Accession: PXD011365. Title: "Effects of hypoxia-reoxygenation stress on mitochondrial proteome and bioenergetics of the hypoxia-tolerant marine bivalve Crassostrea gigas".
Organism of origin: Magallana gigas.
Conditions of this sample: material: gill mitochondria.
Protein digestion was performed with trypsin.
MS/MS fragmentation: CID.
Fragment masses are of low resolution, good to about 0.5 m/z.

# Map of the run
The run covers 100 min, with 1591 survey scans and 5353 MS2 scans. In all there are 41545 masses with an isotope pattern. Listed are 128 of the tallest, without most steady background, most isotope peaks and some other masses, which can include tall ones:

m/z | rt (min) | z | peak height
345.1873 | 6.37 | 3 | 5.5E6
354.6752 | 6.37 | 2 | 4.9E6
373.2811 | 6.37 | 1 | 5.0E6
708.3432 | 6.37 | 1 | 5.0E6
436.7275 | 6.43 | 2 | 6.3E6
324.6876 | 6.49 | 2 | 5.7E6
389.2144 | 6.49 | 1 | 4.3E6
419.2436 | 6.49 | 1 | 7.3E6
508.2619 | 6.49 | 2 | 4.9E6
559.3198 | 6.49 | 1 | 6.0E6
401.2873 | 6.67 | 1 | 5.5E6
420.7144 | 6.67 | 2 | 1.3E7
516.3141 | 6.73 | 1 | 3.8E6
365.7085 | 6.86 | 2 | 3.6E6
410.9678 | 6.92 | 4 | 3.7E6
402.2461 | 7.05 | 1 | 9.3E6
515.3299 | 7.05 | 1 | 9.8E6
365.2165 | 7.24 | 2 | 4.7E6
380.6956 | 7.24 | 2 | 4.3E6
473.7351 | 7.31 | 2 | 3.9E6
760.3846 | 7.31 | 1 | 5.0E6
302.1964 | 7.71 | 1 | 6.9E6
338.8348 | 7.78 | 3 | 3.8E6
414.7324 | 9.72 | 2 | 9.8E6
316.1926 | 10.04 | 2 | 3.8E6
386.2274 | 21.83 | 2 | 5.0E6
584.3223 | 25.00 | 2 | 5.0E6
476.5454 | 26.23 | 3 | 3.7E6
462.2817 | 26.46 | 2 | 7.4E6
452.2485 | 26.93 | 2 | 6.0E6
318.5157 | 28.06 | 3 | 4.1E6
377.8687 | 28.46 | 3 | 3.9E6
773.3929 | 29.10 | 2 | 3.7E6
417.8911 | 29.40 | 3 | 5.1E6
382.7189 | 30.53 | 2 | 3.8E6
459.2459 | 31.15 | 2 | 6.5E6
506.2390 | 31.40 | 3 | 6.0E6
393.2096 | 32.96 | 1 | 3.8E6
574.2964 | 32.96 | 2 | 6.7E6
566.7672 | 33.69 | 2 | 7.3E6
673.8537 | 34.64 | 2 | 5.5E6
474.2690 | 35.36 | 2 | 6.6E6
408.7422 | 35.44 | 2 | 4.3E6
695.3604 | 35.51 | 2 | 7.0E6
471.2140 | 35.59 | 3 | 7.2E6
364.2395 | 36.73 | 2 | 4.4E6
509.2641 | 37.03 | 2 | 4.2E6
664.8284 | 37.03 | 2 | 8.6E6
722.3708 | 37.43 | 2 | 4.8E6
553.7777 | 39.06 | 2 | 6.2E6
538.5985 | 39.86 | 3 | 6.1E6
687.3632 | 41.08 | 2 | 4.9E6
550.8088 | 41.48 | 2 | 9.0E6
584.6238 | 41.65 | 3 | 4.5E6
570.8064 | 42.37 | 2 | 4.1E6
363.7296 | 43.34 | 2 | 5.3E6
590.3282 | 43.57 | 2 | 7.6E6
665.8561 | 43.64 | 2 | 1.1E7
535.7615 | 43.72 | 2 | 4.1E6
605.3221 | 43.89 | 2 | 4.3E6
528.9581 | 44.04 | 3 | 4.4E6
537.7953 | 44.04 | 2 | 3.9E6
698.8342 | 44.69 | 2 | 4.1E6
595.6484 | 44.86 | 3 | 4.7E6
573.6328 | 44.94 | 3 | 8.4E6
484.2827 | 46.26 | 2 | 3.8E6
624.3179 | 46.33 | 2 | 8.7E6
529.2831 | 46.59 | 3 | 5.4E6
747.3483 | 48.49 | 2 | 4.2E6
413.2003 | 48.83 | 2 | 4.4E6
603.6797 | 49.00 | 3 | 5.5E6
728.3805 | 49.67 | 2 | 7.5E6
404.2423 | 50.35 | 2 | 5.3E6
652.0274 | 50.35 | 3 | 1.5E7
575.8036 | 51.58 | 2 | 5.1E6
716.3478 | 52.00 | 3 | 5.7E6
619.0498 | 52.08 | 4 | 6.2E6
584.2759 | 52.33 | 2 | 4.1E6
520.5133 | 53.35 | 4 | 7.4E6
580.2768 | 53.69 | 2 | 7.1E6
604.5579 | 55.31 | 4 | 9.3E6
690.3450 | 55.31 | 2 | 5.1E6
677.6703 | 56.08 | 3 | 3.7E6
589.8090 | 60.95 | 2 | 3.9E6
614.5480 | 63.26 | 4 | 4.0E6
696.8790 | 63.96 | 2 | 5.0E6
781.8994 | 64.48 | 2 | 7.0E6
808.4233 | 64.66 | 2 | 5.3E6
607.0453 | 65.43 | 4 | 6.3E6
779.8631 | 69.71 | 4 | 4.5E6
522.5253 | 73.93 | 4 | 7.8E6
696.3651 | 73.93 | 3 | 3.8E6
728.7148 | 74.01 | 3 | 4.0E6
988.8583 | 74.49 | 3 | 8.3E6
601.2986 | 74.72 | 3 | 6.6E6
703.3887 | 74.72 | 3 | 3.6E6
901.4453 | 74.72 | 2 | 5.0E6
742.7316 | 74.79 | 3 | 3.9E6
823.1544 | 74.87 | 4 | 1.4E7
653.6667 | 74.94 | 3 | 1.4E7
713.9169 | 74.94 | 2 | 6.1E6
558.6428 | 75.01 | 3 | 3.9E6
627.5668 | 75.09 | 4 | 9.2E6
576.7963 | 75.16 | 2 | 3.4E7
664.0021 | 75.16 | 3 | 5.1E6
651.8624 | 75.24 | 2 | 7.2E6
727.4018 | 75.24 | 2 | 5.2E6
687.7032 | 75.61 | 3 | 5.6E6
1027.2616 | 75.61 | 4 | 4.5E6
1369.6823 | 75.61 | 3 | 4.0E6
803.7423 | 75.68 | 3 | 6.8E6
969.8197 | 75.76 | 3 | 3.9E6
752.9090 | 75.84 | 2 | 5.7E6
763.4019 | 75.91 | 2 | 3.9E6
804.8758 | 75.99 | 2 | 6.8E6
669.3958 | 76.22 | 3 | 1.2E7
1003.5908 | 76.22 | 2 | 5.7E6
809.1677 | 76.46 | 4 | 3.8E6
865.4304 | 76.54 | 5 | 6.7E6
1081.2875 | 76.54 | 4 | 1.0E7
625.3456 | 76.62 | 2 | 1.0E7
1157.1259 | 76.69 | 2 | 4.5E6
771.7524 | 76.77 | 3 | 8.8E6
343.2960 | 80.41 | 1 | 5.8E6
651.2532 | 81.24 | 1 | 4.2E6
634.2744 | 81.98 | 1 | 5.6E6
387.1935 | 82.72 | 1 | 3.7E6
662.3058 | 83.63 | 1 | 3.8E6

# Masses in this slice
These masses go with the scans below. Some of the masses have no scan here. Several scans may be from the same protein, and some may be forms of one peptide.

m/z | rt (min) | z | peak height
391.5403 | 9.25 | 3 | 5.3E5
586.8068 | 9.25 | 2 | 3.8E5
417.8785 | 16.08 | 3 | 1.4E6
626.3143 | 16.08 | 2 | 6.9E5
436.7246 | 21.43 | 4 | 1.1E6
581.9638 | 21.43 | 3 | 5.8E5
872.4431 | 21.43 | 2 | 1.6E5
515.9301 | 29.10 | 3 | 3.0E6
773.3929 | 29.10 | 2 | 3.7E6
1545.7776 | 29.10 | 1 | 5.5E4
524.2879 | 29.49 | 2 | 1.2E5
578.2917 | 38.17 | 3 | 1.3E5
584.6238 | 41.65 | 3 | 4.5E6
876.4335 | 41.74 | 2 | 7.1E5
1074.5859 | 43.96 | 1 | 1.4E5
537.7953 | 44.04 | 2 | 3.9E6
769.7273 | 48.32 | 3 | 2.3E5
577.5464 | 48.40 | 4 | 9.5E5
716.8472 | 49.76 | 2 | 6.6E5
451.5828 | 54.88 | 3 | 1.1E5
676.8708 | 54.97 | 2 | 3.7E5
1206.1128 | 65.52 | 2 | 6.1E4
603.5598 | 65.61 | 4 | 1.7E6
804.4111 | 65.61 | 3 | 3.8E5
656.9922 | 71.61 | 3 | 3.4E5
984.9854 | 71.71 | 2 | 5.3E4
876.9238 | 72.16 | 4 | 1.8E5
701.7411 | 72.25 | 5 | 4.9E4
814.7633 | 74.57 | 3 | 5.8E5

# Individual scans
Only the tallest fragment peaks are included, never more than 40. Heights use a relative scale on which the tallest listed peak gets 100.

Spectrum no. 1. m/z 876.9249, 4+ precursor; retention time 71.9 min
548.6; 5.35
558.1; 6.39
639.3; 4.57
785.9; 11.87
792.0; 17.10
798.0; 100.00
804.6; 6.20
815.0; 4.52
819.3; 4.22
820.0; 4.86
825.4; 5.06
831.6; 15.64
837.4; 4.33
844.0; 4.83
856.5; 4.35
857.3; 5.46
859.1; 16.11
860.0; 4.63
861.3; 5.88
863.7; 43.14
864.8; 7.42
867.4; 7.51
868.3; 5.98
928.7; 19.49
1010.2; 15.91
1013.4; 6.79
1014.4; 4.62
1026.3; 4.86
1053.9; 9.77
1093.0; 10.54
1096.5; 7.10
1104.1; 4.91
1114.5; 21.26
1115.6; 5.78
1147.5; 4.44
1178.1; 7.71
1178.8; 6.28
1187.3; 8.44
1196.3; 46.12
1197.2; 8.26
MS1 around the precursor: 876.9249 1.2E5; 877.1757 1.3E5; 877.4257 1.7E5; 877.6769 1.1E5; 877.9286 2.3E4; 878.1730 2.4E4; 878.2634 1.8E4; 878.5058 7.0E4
Explained peaks:
639.3: b6-H2O
798.0: y22^3
831.6: y23^3
928.7: y17^2
1010.2: y18^2
1013.4: b9
1014.4: b9+i
1053.9: y19^2
1093.0: y30^3
1096.5: b10-H2O
1104.1: y20^2
1114.5: b10
1115.6: b10+i
1147.5: y21^2
1187.3: y22-H2O^2 or y22-NH3^2
1196.3: y22^2
What it could be:
1. EVTVDLKDLTPSTSYTFEFTGESDAGEGQPKR (confidence 90%)

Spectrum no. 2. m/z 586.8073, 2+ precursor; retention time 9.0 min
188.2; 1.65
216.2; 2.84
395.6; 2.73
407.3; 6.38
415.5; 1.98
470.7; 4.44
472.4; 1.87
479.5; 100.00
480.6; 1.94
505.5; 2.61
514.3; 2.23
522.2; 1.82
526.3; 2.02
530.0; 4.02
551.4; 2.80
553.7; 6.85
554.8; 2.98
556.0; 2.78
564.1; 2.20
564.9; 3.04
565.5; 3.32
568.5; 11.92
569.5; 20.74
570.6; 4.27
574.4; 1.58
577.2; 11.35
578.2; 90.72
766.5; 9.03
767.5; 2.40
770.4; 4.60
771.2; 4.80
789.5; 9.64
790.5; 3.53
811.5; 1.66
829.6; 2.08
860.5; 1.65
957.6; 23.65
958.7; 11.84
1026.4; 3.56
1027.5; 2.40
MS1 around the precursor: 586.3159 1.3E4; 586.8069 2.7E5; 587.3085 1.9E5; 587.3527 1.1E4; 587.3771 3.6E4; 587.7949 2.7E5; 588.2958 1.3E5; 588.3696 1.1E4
Explained peaks:
188.2: a2
216.2: b2
407.3: y3
479.5: y8^2
530.0: y9^2
578.2: precursor-H2O^2
766.5: b7
767.5: b7+i
789.5: y6
790.5: y6+i
957.6: y8
958.7: y8+i
What it could be:
1. NTPAPREPYK (confidence 99%)

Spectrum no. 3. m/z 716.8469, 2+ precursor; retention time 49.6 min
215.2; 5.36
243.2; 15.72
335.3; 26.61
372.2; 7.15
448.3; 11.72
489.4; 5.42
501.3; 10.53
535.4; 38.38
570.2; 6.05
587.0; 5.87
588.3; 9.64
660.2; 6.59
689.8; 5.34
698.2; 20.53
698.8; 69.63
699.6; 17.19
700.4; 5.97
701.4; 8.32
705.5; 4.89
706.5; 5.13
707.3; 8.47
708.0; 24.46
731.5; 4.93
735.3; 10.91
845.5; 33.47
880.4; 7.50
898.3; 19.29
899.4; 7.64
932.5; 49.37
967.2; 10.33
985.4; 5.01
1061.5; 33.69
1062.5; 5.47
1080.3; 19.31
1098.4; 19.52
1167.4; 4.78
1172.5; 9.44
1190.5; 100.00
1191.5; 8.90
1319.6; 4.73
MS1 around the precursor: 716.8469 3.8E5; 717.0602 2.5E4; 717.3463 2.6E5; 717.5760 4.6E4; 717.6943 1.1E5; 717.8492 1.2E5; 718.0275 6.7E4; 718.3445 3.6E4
Explained peaks:
215.2: a2
243.2: b2
335.3: y3
372.2: b3
448.3: y4
501.3: b4
535.4: y5
570.2: b5-H2O
587.0: y10-H2O^2
588.3: b5
698.8: y6
699.6: y6+i
708.0: precursor-H2O^2
735.3: b6
845.5: y7
880.4: b7-H2O
898.3: b7
899.4: b7+i
932.5: y8
985.4: b8
1061.5: y9
1062.5: y9+i
1098.4: b9
1167.4: b10-H2O
1172.5: y10-H2O
1190.5: y10
1191.5: y10+i
1319.6: y11
What it could be:
1. IEEESFYSISTK (confidence 99%)

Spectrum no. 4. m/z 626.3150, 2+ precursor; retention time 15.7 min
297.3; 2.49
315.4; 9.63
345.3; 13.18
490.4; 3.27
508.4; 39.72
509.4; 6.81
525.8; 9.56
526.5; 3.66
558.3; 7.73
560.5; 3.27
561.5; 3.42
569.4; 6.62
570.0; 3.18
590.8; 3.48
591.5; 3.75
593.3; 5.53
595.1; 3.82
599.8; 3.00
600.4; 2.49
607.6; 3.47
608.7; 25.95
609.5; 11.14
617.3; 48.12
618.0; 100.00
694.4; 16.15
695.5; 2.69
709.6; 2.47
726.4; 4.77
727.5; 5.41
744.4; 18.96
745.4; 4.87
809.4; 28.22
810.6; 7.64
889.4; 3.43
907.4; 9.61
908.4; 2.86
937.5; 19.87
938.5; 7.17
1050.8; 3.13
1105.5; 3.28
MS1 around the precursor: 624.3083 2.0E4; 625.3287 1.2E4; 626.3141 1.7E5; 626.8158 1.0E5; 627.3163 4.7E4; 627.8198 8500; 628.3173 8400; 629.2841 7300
Explained peaks:
297.3: b3-H2O
315.4: b3
345.3: y3
490.4: y4-H2O
508.4: y4
509.4: y4+i
525.8: y9^2
558.3: b5
569.4: y10^2
617.3: precursor-H2O^2
694.4: y6
695.5: y6+i
726.4: b7-H2O
727.5: b7-NH3
744.4: b7
745.4: b7+i
809.4: y7
810.6: y7+i
889.4: b8-H2O
907.4: b8
908.4: b8+i
937.5: y8
938.5: y8+i
1105.5: b10
What it could be:
1. NSLKDGEYPTK (confidence 99%)

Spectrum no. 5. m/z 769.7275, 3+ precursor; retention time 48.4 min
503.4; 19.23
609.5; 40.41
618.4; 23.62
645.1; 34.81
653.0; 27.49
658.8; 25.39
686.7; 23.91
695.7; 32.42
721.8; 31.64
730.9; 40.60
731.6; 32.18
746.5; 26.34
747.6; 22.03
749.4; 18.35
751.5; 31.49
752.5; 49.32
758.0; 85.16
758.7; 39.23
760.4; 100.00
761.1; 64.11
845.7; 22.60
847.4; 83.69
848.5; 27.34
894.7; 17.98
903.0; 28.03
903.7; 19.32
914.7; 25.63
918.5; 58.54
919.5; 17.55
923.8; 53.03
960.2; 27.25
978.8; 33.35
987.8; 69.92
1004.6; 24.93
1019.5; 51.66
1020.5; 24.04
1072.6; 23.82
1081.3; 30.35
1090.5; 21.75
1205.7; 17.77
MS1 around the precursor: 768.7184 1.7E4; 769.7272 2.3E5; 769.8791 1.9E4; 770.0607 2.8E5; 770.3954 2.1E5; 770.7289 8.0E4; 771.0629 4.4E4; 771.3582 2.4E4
Explained peaks:
503.4: y4
609.5: b10^2
618.4: y5
645.1: b11^2
695.7: b12^2
730.9: b13^2
746.5: y6
845.7: b15^2
847.4: y7
848.5: y7+i
903.0: b16^2
918.5: y8
919.5: y8+i
923.8: y17^2
987.8: y18^2
1019.5: y9
1020.5: y9+i
1081.3: b19^2
1090.5: y10
1205.7: y11
What it could be:
1. WFKGDKVIQDATATQDINEK (confidence 99%)

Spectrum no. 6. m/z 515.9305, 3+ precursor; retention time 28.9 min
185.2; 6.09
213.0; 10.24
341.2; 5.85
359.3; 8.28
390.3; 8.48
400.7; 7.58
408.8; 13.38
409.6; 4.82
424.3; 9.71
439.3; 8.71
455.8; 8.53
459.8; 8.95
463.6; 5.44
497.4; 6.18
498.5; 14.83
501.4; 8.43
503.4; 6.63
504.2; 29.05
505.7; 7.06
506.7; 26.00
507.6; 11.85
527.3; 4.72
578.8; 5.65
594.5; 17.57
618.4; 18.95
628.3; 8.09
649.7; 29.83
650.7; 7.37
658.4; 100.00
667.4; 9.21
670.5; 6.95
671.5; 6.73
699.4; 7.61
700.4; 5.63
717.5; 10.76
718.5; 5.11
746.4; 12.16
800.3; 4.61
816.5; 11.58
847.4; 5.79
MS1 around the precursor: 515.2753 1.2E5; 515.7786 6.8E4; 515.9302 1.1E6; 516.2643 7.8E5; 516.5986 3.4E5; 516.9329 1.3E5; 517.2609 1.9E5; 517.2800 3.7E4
Against scan 5, this peptide measures about 761.39 Da lighter. Shared peaks include scan 5's y4, y5, y6 and y7.
Explained peaks:
185.2: a2
213.0: b2
341.2: b3
390.3: y3
400.7: b8^2
424.3: y7^2
439.3: b4-NH3
455.8: b9-H2O^2
459.8: y8^2
501.4: y9-H2O^2
503.4: y4
527.3: b5
578.8: b11^2
594.5: y11-H2O^2
618.4: y5
628.3: b6
658.4: y12-H2O^2
667.4: y12^2
699.4: b7
746.4: y6
800.3: b8
847.4: y7
What it could be:
1. VIQDATATQDINEK (confidence 99%)

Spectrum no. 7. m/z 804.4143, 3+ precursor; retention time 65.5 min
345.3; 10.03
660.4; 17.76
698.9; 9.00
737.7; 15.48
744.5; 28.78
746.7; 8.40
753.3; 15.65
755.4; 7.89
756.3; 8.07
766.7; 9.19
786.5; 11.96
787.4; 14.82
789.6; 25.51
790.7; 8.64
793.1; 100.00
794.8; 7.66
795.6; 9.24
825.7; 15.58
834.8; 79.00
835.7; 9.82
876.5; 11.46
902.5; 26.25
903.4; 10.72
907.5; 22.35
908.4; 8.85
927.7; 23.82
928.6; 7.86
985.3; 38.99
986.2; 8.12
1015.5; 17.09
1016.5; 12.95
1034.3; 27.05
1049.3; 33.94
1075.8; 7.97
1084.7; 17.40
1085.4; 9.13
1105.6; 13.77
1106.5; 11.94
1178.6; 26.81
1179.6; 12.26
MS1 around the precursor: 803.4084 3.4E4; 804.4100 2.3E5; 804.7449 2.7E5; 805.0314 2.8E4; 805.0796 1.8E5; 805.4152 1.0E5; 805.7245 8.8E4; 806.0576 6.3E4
Explained peaks:
345.3: y3
660.4: y5
698.9: b12^2
737.7: y18^3
753.3: y12^2
755.4: b13^2
766.7: y19^3
834.8: y13^2
876.5: b15^2
902.5: y7
903.4: y7+i
907.5: b8
908.4: b8+i
927.7: y15^2
985.3: y16^2
1015.5: y8
1016.5: y8+i
1034.3: b17^2
1049.3: y17^2
1075.8: b18-H2O^2
1084.7: b18^2
1105.6: b10 or y18^2
1178.6: y9
1179.6: y9+i
What it could be:
1. NSLKDGEYPTKYLLEWETPK (confidence 90%)

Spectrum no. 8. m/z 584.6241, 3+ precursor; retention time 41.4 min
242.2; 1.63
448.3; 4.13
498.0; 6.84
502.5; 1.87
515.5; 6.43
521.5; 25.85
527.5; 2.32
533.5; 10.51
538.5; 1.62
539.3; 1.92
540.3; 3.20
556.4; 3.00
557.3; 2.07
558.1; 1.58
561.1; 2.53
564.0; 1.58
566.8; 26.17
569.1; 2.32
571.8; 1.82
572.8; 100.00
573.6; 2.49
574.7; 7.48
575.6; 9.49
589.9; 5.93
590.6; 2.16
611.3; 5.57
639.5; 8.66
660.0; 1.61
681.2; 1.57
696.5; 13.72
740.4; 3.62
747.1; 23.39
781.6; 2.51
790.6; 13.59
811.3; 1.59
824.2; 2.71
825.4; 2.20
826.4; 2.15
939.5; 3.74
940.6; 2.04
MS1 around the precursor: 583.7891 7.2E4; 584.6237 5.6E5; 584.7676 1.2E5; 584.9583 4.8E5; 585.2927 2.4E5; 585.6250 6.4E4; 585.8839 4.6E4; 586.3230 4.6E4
Explained peaks:
498.0: y8^2
521.5: y14-H2O^3
527.5: y14^3
533.5: y9^2
556.4: b6-H2O
589.9: y10^2
639.5: y11^2
696.5: y12^2
740.4: b8-H2O
747.1: y13^2
781.6: y14-H2O^2
790.6: y14^2
What it could be:
1. DGSTNVLAGDRYEINK (confidence 90%)

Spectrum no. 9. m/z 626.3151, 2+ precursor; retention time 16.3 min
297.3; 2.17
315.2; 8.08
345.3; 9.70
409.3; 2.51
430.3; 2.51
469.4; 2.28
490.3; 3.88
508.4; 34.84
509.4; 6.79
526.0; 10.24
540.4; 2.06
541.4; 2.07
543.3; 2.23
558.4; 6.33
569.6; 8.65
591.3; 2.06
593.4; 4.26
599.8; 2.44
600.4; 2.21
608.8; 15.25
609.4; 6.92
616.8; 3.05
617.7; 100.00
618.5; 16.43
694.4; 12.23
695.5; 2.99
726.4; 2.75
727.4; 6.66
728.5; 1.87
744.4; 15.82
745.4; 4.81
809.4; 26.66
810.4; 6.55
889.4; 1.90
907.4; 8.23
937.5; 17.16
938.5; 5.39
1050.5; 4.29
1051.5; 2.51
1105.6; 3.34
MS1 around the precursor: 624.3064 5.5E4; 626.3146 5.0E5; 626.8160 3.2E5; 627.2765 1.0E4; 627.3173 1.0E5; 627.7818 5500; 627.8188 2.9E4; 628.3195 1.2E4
Same precursor as scan 4. Shared peaks include scan 4's b10, y3, y4, y6, y7, y8, y9^2 and y10^2.
Explained peaks:
297.3: b3-H2O
315.2: b3
345.3: y3
469.4: y8^2
490.3: y4-H2O
508.4: y4
509.4: y4+i
526.0: y9^2
540.4: b5-H2O
541.4: b5-NH3
558.4: b5
569.6: y10^2
617.7: precursor-H2O^2
694.4: y6
695.5: y6+i
726.4: b7-H2O
727.4: b7-NH3
728.5: b7-NH3+i
744.4: b7
745.4: b7+i
809.4: y7
810.4: y7+i
889.4: b8-H2O
907.4: b8
937.5: y8
938.5: y8+i
1050.5: y9
1051.5: y9+i
1105.6: b10
What it could be:
1. NSLKDGEYPTK (confidence 99%)

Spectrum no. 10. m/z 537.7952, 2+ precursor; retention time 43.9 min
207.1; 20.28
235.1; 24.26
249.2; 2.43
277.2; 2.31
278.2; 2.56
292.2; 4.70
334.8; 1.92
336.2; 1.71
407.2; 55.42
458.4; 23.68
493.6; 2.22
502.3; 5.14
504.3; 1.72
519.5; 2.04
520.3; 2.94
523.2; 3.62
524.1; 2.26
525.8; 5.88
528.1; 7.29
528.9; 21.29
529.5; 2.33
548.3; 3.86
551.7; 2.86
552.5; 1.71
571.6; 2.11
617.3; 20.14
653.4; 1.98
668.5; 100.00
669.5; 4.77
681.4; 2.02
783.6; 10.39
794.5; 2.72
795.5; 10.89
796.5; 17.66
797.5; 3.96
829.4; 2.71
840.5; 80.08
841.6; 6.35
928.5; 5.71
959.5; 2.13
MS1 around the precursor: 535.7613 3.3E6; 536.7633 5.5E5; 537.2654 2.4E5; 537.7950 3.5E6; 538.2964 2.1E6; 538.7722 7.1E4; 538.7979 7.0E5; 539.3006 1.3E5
Explained peaks:
207.1: a2
235.1: b2
277.2: y5-H2O^2
292.2: b3
407.2: b4
458.4: y4
502.3: y9^2
504.3: b5
528.9: precursor-H2O^2
617.3: b6
668.5: y6
669.5: y6+i
783.6: y7
840.5: y8
841.6: y8+i
928.5: b9
What it could be:
1. AYGDPIPTIK (confidence 99%)

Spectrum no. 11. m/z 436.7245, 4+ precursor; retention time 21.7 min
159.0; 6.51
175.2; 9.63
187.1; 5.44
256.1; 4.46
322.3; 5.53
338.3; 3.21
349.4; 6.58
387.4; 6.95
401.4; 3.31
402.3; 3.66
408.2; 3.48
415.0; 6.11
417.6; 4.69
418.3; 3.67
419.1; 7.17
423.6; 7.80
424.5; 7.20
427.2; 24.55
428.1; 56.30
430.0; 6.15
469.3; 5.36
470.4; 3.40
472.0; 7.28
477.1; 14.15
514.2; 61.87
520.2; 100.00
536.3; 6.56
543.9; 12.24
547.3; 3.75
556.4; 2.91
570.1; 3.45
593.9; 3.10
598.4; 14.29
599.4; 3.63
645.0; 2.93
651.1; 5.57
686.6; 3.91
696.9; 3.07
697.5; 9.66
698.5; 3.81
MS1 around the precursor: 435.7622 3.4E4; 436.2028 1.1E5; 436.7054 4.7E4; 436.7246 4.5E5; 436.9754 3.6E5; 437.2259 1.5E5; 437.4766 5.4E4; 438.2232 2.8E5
Explained peaks:
187.1: b2
427.2: b4-NH3
472.0: y8^2
477.1: y13^3
514.2: b10-H2O^2 or y14-H2O^3
520.2: y14^3
536.3: y9^2
543.9: y15^3
593.9: y10^2
598.4: y5
599.4: y5+i
686.6: b13^2
What it could be:
1. DAEKGGDEENTKPLLK (confidence 99%)

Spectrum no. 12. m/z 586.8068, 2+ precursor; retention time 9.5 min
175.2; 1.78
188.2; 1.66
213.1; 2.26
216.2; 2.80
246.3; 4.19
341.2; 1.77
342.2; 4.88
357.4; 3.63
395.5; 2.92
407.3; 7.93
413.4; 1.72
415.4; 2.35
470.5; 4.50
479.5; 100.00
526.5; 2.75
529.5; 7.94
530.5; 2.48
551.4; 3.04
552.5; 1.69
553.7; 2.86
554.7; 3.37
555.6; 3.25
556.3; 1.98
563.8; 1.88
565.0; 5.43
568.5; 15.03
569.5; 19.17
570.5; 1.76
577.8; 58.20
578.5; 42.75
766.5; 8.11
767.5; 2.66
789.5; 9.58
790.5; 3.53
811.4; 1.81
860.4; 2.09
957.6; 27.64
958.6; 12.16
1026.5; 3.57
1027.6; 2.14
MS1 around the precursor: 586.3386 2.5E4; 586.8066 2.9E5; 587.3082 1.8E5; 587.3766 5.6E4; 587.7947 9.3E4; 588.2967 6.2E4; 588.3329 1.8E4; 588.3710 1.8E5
Same precursor as scan 2. Shared peaks include that scan's b2, b7, y3, y6, y8 and y8^2.
Explained peaks:
188.2: a2
216.2: b2
395.5: y6^2
407.3: y3
479.5: y8^2
577.8: precursor-H2O^2
766.5: b7
767.5: b7+i
789.5: y6
790.5: y6+i
860.4: y7
957.6: y8
958.6: y8+i
1026.5: b9
1027.6: b9+i
What it could be:
1. NTPAPREPYK (confidence 99%)

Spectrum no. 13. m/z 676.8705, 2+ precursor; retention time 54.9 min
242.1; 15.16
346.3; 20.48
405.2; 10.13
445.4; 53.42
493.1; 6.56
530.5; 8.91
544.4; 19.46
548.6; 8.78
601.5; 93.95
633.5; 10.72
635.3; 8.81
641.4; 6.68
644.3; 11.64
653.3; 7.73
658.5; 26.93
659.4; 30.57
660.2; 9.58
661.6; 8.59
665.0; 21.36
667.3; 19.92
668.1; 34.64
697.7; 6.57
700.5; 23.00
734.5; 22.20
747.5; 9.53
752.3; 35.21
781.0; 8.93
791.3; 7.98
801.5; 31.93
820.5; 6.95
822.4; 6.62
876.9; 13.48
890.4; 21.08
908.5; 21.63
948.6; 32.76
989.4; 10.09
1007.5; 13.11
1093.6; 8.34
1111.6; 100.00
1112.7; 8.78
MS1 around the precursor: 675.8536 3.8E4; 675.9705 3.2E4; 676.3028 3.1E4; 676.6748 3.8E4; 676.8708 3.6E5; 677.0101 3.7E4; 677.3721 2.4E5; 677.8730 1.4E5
Explained peaks:
242.1: b2
346.3: y3
405.2: b3
445.4: y4
544.4: y5
601.5: y6
635.3: b5-H2O
653.3: b5
668.1: precursor-H2O^2
700.5: y7
734.5: b6-H2O
752.3: b6
791.3: b7-H2O
801.5: y8
890.4: b8-H2O
908.5: b8
948.6: y9
1007.5: b9
1093.6: y10-H2O or a10
1111.6: y10
1112.7: y10+i
What it could be:
1. IQYFTVGVVNGR (confidence 99%)

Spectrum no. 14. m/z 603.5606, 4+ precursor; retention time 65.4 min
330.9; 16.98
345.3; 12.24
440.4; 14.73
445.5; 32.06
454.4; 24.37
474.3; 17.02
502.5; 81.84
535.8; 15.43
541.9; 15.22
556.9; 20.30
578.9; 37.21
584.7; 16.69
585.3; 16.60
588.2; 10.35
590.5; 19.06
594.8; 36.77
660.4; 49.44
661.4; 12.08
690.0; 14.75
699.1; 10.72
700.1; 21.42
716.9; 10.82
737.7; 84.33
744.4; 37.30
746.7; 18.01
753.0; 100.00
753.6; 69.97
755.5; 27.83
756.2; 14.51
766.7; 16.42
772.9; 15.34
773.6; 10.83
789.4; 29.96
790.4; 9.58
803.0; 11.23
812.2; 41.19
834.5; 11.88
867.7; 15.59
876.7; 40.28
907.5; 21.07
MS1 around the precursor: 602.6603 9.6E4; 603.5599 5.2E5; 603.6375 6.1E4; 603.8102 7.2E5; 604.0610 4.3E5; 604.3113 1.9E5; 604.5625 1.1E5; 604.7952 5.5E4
Same neutral mass as scan 7, in a different charge state and at about the same time. Shared peaks include scan 7's b12^2, b13^2, b15^2, y3, y5, y12^2, y13^2 and y18^3.
Explained peaks:
330.9: y5^2
345.3: y3
454.4: b8^2
474.3: y4
502.5: y12^3 or b9^2
556.9: y13^3
660.4: y5
661.4: y5+i
690.0: b12-H2O^2 or b17^3
699.1: b12^2
737.7: y18^3
744.4: b7
746.7: b13-H2O^2
753.0: y12^2
755.5: b13^2
789.4: y6
790.4: y6+i
803.0: b14-H2O^2
812.2: b14^2
834.5: y13^2
867.7: b15-H2O^2
876.7: b15^2
907.5: b8
What it could be:
1. NSLKDGEYPTKYLLEWETPK (confidence 99%)

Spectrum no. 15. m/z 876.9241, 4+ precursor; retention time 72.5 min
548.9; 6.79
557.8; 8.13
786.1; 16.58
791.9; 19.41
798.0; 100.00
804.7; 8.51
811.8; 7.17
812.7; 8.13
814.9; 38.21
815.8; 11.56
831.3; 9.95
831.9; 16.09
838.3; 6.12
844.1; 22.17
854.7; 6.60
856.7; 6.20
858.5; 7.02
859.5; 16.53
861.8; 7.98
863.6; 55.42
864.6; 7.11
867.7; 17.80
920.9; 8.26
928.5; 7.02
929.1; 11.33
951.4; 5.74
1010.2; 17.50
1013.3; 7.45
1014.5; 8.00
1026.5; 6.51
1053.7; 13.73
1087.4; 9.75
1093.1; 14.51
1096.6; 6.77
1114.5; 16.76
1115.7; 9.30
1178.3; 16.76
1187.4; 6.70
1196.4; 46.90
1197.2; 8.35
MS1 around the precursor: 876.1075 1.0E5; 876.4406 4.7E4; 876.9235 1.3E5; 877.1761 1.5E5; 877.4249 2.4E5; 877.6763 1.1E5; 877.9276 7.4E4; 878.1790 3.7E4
Same precursor as scan 1. The peaks in common include that scan's b10, y17^2, y18^2, y19^2, y22^2, y22^3 and y30^3.
Explained peaks:
557.8: b10^2
798.0: y22^3
804.7: y15^2
928.5: y17^2
1010.2: y18^2
1053.7: y19^2
1093.1: y30^3
1096.6: b10-H2O
1114.5: b10
1115.7: b10+i
1196.4: y22^2
What it could be:
1. EVTVDLKDLTPSTSYTFEFTGESDAGEGQPKR (confidence 90%)

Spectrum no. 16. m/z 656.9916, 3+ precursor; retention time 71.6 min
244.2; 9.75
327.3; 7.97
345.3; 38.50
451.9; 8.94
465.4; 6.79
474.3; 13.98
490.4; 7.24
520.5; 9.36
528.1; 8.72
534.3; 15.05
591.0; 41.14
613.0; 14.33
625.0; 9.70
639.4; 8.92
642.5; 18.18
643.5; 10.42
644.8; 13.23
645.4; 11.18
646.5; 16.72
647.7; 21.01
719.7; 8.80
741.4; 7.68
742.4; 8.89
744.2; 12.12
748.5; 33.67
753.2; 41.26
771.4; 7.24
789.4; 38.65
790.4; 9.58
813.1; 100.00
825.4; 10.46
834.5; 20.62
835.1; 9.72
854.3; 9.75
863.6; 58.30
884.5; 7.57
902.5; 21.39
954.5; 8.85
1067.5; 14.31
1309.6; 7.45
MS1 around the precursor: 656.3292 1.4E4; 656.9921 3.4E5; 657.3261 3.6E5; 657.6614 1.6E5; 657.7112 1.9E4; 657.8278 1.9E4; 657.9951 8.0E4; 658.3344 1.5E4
Relative to scan 14, this peptide measures about 442.26 Da lighter. Shared peaks include that scan's y3, y4, y6, y12^2 and y13^2. Shifted by that mass, divided by the ion's charge: scan 14's b8 to 465.4 (b4 here), b13^2 to 534.3 (b9^2 here), b14^2 to 591.0 (b10^2 here).
Explained peaks:
244.2: y2
327.3: y3-H2O
345.3: y3
451.9: y7^2
465.4: b4
474.3: y4
534.3: b9^2
591.0: b10^2
646.5: b11-H2O^2
748.5: b12^2
753.2: y12^2
771.4: y6-H2O
789.4: y6
790.4: y6+i
813.1: b13^2
834.5: y13^2
863.6: b14^2
884.5: y7-H2O
902.5: y7
954.5: b8
1067.5: b9
1309.6: b11
What it could be:
1. DGEYPTKYLLEWETPK (confidence 99%)

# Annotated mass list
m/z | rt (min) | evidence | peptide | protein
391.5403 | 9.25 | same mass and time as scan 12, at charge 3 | NTPAPREPYK | Neural cell adhesion molecule 1 (A0A8W8L5W6)
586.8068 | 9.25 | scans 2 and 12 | NTPAPREPYK | Neural cell adhesion molecule 1 (A0A8W8L5W6)
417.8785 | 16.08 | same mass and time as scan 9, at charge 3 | NSLKDGEYPTK | Neural cell adhesion molecule 1 (A0A8W8L5W6)
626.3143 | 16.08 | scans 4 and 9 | NSLKDGEYPTK | Neural cell adhesion molecule 1 (A0A8W8L5W6)
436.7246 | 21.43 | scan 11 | DAEKGGDEENTKPLLK | Neural cell adhesion molecule 1 (A0A8W8L5W6)
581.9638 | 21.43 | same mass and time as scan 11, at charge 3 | DAEKGGDEENTKPLLK | Neural cell adhesion molecule 1 (A0A8W8L5W6)
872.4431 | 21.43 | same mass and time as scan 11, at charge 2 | DAEKGGDEENTKPLLK | Neural cell adhesion molecule 1 (A0A8W8L5W6)
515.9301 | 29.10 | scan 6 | VIQDATATQDINEK | Neural cell adhesion molecule 1 (A0A8W8L5W6)
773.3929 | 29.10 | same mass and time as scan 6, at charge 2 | VIQDATATQDINEK | Neural cell adhesion molecule 1 (A0A8W8L5W6)
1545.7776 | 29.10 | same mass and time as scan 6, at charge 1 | VIQDATATQDINEK | Neural cell adhesion molecule 1 (A0A8W8L5W6)
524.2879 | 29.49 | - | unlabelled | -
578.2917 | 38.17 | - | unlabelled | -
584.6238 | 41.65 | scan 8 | DGSTNVLAGDRYEINK | Neural cell adhesion molecule 1 (A0A8W8L5W6)
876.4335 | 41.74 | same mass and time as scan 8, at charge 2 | DGSTNVLAGDRYEINK | Neural cell adhesion molecule 1 (A0A8W8L5W6)
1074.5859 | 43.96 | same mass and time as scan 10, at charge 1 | AYGDPIPTIK | Neural cell adhesion molecule 1 (A0A8W8L5W6)
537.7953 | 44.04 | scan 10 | AYGDPIPTIK | Neural cell adhesion molecule 1 (A0A8W8L5W6)
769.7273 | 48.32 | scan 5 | WFKGDKVIQDATATQDINEK | Neural cell adhesion molecule 1 (A0A8W8L5W6)
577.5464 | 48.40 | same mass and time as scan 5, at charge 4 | WFKGDKVIQDATATQDINEK | Neural cell adhesion molecule 1 (A0A8W8L5W6)
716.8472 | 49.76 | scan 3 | IEEESFYSISTK | Neural cell adhesion molecule 1 (A0A8W8L5W6)
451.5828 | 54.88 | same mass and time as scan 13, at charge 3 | IQYFTVGVVNGR | Neural cell adhesion molecule 1 (A0A8W8L5W6)
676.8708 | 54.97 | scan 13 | IQYFTVGVVNGR | Neural cell adhesion molecule 1 (A0A8W8L5W6)
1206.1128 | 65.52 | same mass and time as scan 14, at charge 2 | NSLKDGEYPTKYLLEWETPK | Neural cell adhesion molecule 1 (A0A8W8L5W6)
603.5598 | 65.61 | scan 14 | NSLKDGEYPTKYLLEWETPK | Neural cell adhesion molecule 1 (A0A8W8L5W6)
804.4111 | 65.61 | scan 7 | NSLKDGEYPTKYLLEWETPK | Neural cell adhesion molecule 1 (A0A8W8L5W6)
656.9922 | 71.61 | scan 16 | DGEYPTKYLLEWETPK | Neural cell adhesion molecule 1 (A0A8W8L5W6)
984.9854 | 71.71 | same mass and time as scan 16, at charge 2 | DGEYPTKYLLEWETPK | Neural cell adhesion molecule 1 (A0A8W8L5W6)
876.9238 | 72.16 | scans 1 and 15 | EVTVDLKDLTPSTSYTFEFTGESDAGEGQPKR | Neural cell adhesion molecule 1 (A0A8W8L5W6)
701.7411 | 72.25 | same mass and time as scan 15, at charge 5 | EVTVDLKDLTPSTSYTFEFTGESDAGEGQPKR | Neural cell adhesion molecule 1 (A0A8W8L5W6)
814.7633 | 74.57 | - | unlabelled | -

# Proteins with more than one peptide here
- Scans 1, 2, 3, 4, 5, 6, 7, 8, 9, 10, 11, 12, 13, 14, 15 and 16: 12 peptides of Neural cell adhesion molecule 1 (A0A8W8L5W6, Magallana gigas). These scans cover residues 263-278, 341-370, 460-471, 563-574, 577-608, 612-621, 626-645 and 819-834 of its 909 residues.